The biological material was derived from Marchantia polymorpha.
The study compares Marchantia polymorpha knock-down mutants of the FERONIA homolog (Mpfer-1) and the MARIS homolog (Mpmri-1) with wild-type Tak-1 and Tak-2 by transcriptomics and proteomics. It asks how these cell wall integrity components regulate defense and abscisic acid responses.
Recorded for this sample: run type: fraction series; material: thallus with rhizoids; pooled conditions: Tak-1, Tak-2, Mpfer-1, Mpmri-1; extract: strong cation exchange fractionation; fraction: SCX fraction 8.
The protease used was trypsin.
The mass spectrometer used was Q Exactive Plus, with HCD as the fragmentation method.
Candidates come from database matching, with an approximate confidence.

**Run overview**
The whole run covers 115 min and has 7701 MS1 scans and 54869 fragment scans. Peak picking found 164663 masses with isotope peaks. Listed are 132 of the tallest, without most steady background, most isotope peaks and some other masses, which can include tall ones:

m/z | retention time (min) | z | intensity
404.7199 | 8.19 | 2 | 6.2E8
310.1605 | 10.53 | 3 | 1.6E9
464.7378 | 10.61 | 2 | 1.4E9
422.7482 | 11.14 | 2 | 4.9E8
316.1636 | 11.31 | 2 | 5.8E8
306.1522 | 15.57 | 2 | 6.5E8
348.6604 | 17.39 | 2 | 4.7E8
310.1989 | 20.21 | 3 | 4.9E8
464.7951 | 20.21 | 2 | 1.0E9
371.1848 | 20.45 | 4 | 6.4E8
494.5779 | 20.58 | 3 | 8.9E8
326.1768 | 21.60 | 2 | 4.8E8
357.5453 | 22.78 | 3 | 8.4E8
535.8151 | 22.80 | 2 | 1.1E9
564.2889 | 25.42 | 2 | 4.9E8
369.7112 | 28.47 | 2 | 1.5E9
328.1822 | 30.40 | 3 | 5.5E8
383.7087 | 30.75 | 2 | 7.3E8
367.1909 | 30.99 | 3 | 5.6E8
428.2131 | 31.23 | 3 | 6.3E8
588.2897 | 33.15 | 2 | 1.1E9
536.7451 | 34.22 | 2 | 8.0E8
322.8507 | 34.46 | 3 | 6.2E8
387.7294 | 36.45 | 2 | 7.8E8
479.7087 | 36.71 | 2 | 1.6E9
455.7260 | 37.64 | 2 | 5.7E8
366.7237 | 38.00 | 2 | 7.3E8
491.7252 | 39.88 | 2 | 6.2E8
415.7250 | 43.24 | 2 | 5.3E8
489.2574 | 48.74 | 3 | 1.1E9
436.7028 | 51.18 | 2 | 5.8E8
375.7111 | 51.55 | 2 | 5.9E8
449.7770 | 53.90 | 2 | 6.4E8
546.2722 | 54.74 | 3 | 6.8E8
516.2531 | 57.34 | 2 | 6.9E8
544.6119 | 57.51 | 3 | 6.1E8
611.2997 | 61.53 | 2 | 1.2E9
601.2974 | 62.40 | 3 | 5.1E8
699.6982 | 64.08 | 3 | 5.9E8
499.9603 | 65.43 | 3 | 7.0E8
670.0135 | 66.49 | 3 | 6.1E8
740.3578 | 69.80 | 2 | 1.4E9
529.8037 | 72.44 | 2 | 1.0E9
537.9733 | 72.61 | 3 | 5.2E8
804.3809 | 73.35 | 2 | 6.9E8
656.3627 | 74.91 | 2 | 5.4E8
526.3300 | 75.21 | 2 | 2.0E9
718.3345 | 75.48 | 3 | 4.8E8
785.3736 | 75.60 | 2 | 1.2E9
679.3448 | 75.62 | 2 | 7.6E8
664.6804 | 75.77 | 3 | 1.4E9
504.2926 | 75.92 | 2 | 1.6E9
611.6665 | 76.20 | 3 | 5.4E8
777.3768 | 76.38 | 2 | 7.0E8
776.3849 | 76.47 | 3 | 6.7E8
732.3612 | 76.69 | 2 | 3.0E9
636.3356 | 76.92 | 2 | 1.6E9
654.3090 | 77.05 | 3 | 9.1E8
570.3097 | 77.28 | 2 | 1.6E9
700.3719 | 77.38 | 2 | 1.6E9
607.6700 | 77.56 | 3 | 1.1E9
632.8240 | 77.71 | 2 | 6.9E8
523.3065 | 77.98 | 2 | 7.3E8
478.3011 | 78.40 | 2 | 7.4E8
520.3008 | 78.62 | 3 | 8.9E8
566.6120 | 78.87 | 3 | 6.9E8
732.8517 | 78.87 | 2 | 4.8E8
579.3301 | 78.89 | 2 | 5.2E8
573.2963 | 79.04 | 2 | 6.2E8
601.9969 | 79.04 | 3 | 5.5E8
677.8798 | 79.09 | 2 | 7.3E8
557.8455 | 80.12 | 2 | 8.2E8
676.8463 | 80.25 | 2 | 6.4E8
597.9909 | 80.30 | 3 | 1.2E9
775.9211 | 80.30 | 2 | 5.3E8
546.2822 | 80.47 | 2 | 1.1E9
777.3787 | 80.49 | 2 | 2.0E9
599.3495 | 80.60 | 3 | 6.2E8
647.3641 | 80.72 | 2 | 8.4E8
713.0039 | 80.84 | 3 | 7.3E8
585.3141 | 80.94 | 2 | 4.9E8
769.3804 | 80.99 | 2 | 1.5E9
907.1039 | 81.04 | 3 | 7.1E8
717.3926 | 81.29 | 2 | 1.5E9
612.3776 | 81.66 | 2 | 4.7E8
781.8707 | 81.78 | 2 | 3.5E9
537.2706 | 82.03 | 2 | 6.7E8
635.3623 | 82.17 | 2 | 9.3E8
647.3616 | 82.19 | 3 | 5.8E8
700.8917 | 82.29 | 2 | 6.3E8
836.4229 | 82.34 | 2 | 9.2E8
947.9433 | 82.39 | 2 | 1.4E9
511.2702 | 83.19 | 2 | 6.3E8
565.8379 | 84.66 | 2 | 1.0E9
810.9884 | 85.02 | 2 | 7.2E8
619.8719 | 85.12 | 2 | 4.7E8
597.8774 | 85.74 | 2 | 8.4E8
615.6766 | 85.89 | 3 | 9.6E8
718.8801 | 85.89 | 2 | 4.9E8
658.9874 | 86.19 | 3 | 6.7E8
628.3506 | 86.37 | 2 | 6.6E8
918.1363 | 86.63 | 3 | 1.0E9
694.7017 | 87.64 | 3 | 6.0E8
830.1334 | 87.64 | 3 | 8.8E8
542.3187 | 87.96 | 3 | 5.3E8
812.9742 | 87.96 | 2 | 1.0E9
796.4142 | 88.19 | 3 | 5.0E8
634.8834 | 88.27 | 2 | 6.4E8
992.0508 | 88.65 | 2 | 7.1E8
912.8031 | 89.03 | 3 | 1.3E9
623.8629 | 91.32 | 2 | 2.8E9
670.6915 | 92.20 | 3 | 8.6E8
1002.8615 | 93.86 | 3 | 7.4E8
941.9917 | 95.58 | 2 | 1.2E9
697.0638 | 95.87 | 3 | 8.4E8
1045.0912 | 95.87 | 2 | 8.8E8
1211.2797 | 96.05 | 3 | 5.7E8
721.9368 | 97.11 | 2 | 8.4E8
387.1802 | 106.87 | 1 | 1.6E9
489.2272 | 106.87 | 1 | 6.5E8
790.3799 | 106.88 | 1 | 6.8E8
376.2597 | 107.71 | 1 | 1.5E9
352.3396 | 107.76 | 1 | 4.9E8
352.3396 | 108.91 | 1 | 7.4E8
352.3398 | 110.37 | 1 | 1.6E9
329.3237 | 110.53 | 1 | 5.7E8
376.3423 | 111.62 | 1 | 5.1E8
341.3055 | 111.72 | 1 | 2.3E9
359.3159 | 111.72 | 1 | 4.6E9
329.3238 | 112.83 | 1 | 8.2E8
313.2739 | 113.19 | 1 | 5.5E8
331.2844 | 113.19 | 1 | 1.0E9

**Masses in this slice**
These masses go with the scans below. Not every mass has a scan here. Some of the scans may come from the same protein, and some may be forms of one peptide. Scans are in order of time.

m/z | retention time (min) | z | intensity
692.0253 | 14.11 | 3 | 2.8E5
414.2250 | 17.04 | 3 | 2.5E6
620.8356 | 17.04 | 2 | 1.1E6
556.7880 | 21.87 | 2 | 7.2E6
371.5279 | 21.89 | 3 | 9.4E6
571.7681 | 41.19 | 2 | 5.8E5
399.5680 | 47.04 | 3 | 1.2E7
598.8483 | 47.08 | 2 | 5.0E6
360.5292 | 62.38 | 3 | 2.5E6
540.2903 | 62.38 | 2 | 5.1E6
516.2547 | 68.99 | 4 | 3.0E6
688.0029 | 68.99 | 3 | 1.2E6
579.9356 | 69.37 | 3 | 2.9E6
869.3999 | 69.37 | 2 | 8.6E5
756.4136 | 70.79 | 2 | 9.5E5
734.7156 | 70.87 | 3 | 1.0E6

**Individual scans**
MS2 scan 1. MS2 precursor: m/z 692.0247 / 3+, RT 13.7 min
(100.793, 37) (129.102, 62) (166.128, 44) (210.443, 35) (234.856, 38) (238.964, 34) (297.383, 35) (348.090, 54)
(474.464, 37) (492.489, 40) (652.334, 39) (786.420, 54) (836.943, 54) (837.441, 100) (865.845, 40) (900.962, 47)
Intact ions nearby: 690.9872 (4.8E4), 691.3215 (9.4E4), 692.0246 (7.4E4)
Assigned peaks: y1-H2O (129.102), y15++ (786.420), y16++ (836.943), y16++ isotope (837.441), y18++ (900.962)
Possible peptides: {"TGNGATAEVSKGEKPKENAGK at M+1": 0.35}

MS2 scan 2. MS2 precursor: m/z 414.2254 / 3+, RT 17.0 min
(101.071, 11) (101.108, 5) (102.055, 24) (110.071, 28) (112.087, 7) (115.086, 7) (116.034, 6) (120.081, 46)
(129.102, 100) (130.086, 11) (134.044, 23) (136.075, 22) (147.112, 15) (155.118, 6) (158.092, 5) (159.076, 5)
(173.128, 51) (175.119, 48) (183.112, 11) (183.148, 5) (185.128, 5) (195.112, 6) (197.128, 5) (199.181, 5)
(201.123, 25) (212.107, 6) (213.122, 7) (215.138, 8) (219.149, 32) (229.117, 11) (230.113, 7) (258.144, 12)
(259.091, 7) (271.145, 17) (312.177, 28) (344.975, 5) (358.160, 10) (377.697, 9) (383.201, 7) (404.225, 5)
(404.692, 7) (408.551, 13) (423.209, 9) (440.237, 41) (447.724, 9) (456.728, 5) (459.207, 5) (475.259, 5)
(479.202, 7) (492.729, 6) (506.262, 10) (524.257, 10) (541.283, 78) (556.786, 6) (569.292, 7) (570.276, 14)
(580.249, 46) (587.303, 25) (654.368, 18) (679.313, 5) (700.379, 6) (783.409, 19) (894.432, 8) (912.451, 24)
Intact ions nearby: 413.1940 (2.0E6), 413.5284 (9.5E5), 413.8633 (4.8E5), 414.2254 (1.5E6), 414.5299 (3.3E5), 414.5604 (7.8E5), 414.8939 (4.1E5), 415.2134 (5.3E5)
Assigned peaks: imm Q (101.071), a1 (101.108), imm E (102.055), imm H (110.071), imm R-NH3 (112.087), y1-NH3 (158.092), internal-TV-CO (173.128), y1 (175.119), internal-TV-H2O (183.112), internal-IT-H2O (197.128), internal-TV (201.123), y3-NH3++ (212.107), b2-NH3 (213.122), internal-IT (215.138), internal-VE (229.117), internal-TQ (230.113), internal-EE (259.091), y4++ (271.145), y2 (312.177), internal-VEE (358.160), y6-H2O++ (383.201), parent-NH3+++ (408.551), y3-NH3 (423.209), y3 (440.237), y7-H2O++ (447.724), y7++ (456.728), internal-TVEE (459.207), y8++ (506.262), y4-NH3 (524.257), y4 (541.283), y9++ (556.786), b5-H2O (569.292), b5-NH3 (570.276), b5 (587.303), y5 (654.368), b6 (700.379), y6 (783.409), y7-H2O (894.432), y7 (912.451)
Possible peptides: {"KTVEEITQHR": 0.99}

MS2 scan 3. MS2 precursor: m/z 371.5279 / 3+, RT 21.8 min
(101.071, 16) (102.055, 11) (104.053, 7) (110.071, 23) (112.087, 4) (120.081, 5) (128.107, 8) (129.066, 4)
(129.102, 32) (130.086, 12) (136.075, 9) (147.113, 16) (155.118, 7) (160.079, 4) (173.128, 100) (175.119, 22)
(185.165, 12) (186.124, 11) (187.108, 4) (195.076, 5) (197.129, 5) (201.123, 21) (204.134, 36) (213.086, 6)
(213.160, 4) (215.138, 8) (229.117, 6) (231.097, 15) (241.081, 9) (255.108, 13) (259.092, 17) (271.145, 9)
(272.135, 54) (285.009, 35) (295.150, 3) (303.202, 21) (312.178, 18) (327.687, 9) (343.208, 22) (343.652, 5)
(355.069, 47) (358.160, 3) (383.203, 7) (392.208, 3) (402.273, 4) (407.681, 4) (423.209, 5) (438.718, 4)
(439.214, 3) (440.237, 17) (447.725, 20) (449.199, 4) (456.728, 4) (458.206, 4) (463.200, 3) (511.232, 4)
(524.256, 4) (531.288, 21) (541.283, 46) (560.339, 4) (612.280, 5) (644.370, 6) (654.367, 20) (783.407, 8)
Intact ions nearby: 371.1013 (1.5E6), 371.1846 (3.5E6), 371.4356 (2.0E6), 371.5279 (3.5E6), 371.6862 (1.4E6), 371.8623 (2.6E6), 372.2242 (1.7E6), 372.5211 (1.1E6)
Against scan 2, this peptide measures about 128.09 Da lighter. Recurring here: that scan's y1, y2, y3, y4, y4++, y5, y6 and y7++.
Assigned peaks: imm Q (101.071), imm E (102.055), imm H (110.071), imm R-NH3 (112.087), a2 (173.128), y1 (175.119), b2 (201.123), y4++ (271.145), y2-NH3 (295.150), y2 (312.178), y5++ (327.687), internal-VEE (358.160), y6-H2O++ (383.203), y6++ (392.208), y3-NH3 (423.209), y3 (440.237), y7-H2O++ (447.725), y7++ (456.728), y4-NH3 (524.256), y4 (541.283), y5 (654.367), y6 (783.407)
Possible peptides: {"TVEEITQHR": 0.99}

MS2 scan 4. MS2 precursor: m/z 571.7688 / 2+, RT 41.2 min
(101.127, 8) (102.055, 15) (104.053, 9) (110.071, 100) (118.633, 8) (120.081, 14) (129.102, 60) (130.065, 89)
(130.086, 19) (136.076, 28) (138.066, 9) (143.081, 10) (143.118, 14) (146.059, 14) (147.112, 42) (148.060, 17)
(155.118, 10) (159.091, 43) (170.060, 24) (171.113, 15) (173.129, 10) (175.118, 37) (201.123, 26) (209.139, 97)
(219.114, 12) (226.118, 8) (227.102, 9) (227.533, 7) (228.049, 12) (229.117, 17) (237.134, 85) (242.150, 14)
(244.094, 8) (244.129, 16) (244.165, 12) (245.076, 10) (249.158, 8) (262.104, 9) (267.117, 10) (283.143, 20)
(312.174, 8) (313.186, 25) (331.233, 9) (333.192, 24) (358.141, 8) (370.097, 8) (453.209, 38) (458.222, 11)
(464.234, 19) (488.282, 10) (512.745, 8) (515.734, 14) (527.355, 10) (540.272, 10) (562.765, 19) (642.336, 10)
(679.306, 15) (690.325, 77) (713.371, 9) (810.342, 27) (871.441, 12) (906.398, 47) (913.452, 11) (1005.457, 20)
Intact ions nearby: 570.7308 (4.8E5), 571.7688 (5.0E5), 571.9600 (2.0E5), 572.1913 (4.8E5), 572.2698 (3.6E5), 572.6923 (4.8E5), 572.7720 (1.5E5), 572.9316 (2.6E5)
Assigned peaks: imm E (102.055), imm M (104.053), imm H (110.071), y1-H2O (129.102), y1-NH3 (130.086), y1 (147.112), imm W (159.091), internal-VT-CO (173.129), internal-VT (201.123), a2 (209.139), internal-PE (227.102), b2 (237.134), y2 (333.192), internal-PEM (358.141), b4 (453.209), y3 (464.234), parent-H2O++ (562.765), b6 (679.306), y5 (690.325), b7 (810.342), y7 (906.398), y8 (1005.457)
Possible peptides: {"HVTDPEMWK": 0.99}

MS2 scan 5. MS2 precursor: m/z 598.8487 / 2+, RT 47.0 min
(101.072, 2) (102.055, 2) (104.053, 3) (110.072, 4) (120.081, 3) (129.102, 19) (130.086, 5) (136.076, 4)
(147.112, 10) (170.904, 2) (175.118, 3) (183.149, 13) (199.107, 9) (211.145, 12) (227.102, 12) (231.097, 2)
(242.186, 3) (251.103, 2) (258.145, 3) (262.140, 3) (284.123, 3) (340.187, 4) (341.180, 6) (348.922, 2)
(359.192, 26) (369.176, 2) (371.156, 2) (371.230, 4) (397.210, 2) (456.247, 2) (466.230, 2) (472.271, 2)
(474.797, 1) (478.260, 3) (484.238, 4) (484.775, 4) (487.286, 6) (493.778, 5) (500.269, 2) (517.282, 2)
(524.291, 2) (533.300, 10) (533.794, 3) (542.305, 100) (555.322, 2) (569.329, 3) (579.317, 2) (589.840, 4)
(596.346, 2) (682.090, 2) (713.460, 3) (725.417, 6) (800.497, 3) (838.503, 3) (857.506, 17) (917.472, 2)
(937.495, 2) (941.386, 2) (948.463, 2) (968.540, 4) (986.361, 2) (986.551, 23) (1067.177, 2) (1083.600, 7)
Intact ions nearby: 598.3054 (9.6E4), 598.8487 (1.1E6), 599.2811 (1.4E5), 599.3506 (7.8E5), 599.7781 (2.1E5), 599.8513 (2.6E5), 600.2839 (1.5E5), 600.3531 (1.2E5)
Assigned peaks: imm E (102.055), y1-H2O (129.102), y1-NH3 (130.086), y1 (147.112), a2 (183.149), internal-PE-CO (199.107), b2 (211.145), internal-PE (227.102), internal-LK (242.186), internal-GSL (258.145), y2 (262.140), internal-PEG (284.123), b3 (340.187), y3-H2O (341.180), y3 (359.192), internal-PEGS (371.156), internal-GSLL (371.230), b4 (397.210), a5 (456.247), b5-H2O (466.230), b5 (484.238), y9-H2O++ (484.775), y4 (487.286), y9++ (493.778), b10-NH3++ (517.282), y10-H2O++ (533.300), y10-NH3++ (533.794), y10++ (542.305), b6-H2O (579.317), parent-H2O++ (589.840), y6 (713.460), y7 (800.497), b8 (838.503), y8 (857.506), y9-H2O (968.540), y9 (986.551), y10 (1083.600)
Possible peptides: {"LPEGSLLKPDK": 0.99}

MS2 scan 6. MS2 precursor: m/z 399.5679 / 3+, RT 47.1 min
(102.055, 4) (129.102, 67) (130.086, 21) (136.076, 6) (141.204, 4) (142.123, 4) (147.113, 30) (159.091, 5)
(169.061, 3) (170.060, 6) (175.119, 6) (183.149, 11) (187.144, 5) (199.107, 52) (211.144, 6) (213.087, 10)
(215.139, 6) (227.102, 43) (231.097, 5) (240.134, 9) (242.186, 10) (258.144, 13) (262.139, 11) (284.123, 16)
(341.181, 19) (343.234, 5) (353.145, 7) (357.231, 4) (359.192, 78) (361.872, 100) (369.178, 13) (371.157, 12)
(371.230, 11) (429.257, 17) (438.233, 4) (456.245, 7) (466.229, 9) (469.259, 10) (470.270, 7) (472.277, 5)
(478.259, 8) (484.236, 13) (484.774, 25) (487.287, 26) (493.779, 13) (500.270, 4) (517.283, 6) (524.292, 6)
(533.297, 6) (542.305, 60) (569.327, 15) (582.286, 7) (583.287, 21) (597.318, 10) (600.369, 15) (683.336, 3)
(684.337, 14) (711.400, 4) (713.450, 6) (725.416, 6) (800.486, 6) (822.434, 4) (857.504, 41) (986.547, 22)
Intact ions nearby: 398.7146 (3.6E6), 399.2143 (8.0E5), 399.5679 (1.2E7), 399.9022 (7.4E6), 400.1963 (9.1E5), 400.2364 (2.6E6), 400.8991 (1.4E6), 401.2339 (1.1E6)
The same neutral mass as scan 5, in a different charge state and at about the same time. Shared peaks include scan 5's y3, y4, y6, y7, y8, y9, y9++ and y10++.
Assigned peaks: imm E (102.055), y1-H2O (129.102), y1-NH3 (130.086), y1 (147.113), a2 (183.149), internal-PE-CO (199.107), b2 (211.144), internal-PD (213.087), internal-PE (227.102), internal-GSL-H2O (240.134), internal-LK (242.186), internal-GSL (258.144), y2 (262.139), internal-PEG (284.123), y3-H2O (341.181), y6++ (357.231), y3 (359.192), y10+++ (361.872), internal-PEGS (371.157), internal-GSLL (371.230), y8++ (429.257), a5 (456.245), b5-H2O (466.229), b5 (484.236), y9-H2O++ (484.774), y4 (487.287), y9++ (493.779), b10-NH3++ (517.283), y10-H2O++ (533.297), y10++ (542.305), a6 (569.327), b6 (597.318), y5 (600.369), y6 (713.450), y7 (800.486), y8 (857.504), y9 (986.547)
Possible peptides: {"LPEGSLLKPDK": 0.99}

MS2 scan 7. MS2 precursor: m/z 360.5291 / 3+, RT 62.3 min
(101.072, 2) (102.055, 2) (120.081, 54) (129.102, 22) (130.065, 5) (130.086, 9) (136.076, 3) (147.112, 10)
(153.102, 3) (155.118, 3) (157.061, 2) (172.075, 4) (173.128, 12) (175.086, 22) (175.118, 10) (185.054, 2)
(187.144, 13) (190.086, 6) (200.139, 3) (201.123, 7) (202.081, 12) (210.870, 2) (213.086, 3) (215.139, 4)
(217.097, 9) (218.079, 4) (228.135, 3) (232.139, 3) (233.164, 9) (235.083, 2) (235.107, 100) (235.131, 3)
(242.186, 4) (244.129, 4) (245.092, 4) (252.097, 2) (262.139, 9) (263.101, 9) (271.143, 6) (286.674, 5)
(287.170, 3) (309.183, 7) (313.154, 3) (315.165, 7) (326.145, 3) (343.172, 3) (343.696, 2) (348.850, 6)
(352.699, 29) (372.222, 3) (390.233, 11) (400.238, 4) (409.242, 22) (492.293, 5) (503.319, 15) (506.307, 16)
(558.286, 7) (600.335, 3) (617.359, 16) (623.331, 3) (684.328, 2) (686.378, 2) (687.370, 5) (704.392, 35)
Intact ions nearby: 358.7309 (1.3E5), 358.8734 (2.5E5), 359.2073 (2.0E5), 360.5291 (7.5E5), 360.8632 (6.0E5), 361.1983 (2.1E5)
Assigned peaks: imm F (120.081), y1-H2O (129.102), y1-NH3 (130.086), y1 (147.112), internal-LS-CO (173.128), internal-NL-CO (200.139), internal-LS (201.123), internal-SN (202.081), internal-NL (228.135), a2 (235.107), internal-LK (242.186), y2-H2O (244.129), b2-H2O (245.092), y2 (262.139), b2 (263.101), y5++ (309.183), internal-LSN (315.165), y6-H2O++ (343.696), y6++ (352.699), y3-H2O (372.222), y3 (390.233), y7-H2O++ (400.238), y7++ (409.242), y4 (503.319), y5-NH3 (600.335), y5 (617.359), y6-H2O (686.378), y6-NH3 (687.370), y6 (704.392)
Possible peptides: {"DFLSNLKDK": 0.99}

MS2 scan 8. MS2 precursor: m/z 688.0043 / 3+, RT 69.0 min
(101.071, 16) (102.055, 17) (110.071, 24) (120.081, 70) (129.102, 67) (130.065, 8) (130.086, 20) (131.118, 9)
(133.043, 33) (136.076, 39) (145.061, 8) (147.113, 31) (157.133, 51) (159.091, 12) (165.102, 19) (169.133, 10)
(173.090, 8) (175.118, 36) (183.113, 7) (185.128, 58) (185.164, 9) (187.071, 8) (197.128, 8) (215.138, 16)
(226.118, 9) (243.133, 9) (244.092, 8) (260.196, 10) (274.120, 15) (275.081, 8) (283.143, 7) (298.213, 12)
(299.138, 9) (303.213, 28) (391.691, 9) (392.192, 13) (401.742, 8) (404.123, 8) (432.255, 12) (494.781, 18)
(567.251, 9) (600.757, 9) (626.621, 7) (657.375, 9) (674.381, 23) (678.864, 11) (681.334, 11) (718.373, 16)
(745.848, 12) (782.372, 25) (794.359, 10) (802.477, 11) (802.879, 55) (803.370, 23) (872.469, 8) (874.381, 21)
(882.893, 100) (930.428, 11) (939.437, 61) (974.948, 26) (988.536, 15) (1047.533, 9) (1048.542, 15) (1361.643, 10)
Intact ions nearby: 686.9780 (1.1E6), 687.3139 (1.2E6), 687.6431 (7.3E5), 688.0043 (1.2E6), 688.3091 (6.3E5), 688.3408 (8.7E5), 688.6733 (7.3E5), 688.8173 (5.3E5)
Assigned peaks: imm E (102.055), imm C(cam) (133.043), a2 (157.133), imm W (159.091), y1 (175.118), b2 (185.128), internal-EI-CO (215.138), internal-EI (243.133), internal-NE (244.092), internal-IC[+57.0215] (274.120), internal-C[+57.0215]N (275.081), b3 (298.213), y2 (303.213), y6++ (401.742), internal-C[+57.0215]NE (404.123), y3 (432.255), y7++ (494.781), y5 (674.381), y10++ (681.334), y12-NH3++ (794.359), y6 (802.477), y12++ (802.879), y13-NH3++ (874.381), y13++ (882.893), y14-H2O++ (930.428), y14++ (939.437), y15++ (974.948)
Possible peptides: {"LAIC[+57.0215]NEEEDWKEIEKR": 0.99}

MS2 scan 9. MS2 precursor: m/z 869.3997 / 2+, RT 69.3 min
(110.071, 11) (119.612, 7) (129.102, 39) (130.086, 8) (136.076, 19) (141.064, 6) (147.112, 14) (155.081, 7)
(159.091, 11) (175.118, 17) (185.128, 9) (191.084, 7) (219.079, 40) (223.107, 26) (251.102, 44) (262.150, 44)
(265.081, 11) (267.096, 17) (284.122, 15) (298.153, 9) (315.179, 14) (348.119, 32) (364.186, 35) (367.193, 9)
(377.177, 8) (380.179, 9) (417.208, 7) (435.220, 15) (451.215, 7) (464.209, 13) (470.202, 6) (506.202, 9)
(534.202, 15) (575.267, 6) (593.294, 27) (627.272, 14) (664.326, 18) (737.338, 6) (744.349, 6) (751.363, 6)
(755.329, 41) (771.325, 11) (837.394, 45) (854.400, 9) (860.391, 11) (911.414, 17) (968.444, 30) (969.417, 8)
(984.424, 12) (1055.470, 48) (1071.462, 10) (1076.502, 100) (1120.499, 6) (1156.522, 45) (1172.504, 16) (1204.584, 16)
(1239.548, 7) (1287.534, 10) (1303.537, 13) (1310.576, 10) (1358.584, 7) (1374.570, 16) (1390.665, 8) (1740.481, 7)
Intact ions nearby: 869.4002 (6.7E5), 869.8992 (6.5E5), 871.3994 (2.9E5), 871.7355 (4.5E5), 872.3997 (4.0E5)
Assigned peaks: y1-H2O (129.102), y1-NH3 (130.086), imm Y (136.076), y1 (147.112), b2-CH4SO (155.081), imm W (159.091), a2 (191.084), b2 (219.079), b3-CH4SO (284.122), b3 (348.119), y3 (367.193), b7-H2O++ (464.209), b4-CH4SO (470.202), a4 (506.202), b4 (534.202), y5 (593.294), y6 (664.326), y12-H2O++ (751.363), parent-CH4SO++ (837.394), parent-H2O++ (860.391), y9 (1076.502), y10 (1204.584), y11 (1390.665)
Possible peptides: {"M[+15.9949]AEWKPWEAPEGYK": 0.98}
Looks chimeric with: SYLAM[+15.9949]TSGGVGAYSDSR, charge 2, m/z 869.39; its peaks: y1 (175.118), b2 (251.102), y2 (262.150), b3 (364.186), y3 (377.177), b4 (435.220), y5 (627.272), y7 (755.329), y8 (854.400), y9 (911.414), y10 (968.444), y11 (1055.470), y12 (1156.522)

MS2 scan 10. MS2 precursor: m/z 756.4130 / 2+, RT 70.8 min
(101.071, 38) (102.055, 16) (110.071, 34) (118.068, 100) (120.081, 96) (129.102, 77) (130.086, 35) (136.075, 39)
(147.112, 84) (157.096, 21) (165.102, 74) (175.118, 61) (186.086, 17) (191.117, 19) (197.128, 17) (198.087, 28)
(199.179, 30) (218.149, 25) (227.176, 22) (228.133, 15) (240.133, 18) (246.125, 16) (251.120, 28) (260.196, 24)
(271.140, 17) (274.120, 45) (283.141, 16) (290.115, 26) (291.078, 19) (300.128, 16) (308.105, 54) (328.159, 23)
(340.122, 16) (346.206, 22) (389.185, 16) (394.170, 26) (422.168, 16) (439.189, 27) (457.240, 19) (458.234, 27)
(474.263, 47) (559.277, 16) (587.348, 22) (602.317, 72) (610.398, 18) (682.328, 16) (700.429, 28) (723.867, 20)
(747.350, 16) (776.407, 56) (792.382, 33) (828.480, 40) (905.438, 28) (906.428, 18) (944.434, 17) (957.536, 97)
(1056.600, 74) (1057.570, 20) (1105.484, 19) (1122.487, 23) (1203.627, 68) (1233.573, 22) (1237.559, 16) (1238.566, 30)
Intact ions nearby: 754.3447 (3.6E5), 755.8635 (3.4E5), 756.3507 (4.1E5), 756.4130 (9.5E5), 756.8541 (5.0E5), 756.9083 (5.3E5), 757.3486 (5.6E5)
Assigned peaks: imm Q (101.071), imm E (102.055), a2 (129.102), y1-NH3 (130.086), y1 (147.112), b2 (157.096), y2 (218.149), b3 (271.140), internal-NGQ (300.128), b4 (328.159), y3 (346.206), b5-NH3 (439.189), y4-NH3 (457.240), y4 (474.263), y5 (587.348), y6 (700.429), y7 (828.480), y8 (957.536), y9 (1056.600)
Possible peptides: {"VGNGQVEQLIQQAK": 0.99}

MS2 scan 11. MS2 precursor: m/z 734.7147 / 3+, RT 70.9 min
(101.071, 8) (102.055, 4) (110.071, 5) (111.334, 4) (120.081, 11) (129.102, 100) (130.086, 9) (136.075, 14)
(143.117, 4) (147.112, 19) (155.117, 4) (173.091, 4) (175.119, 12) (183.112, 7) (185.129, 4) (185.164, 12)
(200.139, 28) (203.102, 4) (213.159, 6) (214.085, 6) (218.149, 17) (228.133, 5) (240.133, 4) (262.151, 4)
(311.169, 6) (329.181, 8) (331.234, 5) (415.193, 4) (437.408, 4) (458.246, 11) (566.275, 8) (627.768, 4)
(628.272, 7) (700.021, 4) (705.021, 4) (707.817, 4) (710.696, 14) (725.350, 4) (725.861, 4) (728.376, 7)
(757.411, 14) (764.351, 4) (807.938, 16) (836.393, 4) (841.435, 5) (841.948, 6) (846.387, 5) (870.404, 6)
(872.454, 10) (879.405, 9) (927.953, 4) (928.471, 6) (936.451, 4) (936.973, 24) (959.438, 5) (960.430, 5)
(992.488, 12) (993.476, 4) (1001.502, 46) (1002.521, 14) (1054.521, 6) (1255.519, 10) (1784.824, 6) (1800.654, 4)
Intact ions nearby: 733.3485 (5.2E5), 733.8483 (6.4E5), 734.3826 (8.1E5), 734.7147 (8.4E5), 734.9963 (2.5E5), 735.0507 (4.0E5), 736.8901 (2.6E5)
Assigned peaks: no assignments
Possible peptides: unassigned

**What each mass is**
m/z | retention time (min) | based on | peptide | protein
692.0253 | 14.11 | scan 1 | TGNGATAEVSKGEKPKENAGK at M+1 (only a guess) | -
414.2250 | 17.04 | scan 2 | KTVEEITQHR | NADH dehydrogenase [ubiquinone] 1 alpha subcomplex subunit 5 (A0A176VJ67)
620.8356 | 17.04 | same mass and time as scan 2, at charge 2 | KTVEEITQHR | NADH dehydrogenase [ubiquinone] 1 alpha subcomplex subunit 5 (A0A176VJ67)
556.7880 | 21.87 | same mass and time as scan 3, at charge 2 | TVEEITQHR | NADH dehydrogenase [ubiquinone] 1 alpha subcomplex subunit 5 (A0A176VJ67)
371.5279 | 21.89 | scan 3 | TVEEITQHR | NADH dehydrogenase [ubiquinone] 1 alpha subcomplex subunit 5 (A0A176VJ67)
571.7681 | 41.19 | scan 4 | HVTDPEMWK | Phospholipid-transporting ATPase (A0AAF6BCY8)
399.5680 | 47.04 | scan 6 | LPEGSLLKPDK | Uncharacterized protein (A0AAF6BAA5)
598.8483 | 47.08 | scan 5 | LPEGSLLKPDK | Uncharacterized protein (A0AAF6BAA5)
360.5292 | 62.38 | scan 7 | DFLSNLKDK | Uncharacterized protein (A0AAF6BAA5)
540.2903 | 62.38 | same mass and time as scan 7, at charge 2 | DFLSNLKDK | Uncharacterized protein (A0AAF6BAA5)
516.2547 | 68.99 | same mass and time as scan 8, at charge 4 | LAIC[+57.0215]NEEEDWKEIEKR | NADH dehydrogenase [ubiquinone] 1 alpha subcomplex subunit 5 (A0A176VJ67)
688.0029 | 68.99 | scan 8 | LAIC[+57.0215]NEEEDWKEIEKR | NADH dehydrogenase [ubiquinone] 1 alpha subcomplex subunit 5 (A0A176VJ67)
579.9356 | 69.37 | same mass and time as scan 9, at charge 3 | M[+15.9949]AEWKPWEAPEGYK | NADH dehydrogenase [ubiquinone] 1 alpha subcomplex subunit 5 (A0A176VJ67)
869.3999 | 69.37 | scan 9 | M[+15.9949]AEWKPWEAPEGYK | NADH dehydrogenase [ubiquinone] 1 alpha subcomplex subunit 5 (A0A176VJ67)
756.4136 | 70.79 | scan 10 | VGNGQVEQLIQQAK | NADH dehydrogenase [ubiquinone] 1 alpha subcomplex subunit 5 (A0A176VJ67)
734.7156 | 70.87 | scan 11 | unknown | -

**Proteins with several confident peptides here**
- Scans 2, 3, 8, 9 and 10: 5 peptides of NADH dehydrogenase [ubiquinone] 1 alpha subcomplex subunit 5 (AXG93_2024s1100, A0A176VJ67). These scans cover residues 55-94 and 103-116 of its 134 residues.
- Scans 5, 6 and 7: 2 peptides of Uncharacterized protein (Mp_4g15740, A0AAF6BAA5). These scans cover residues 128-138 and 262-270 of its 277 residues.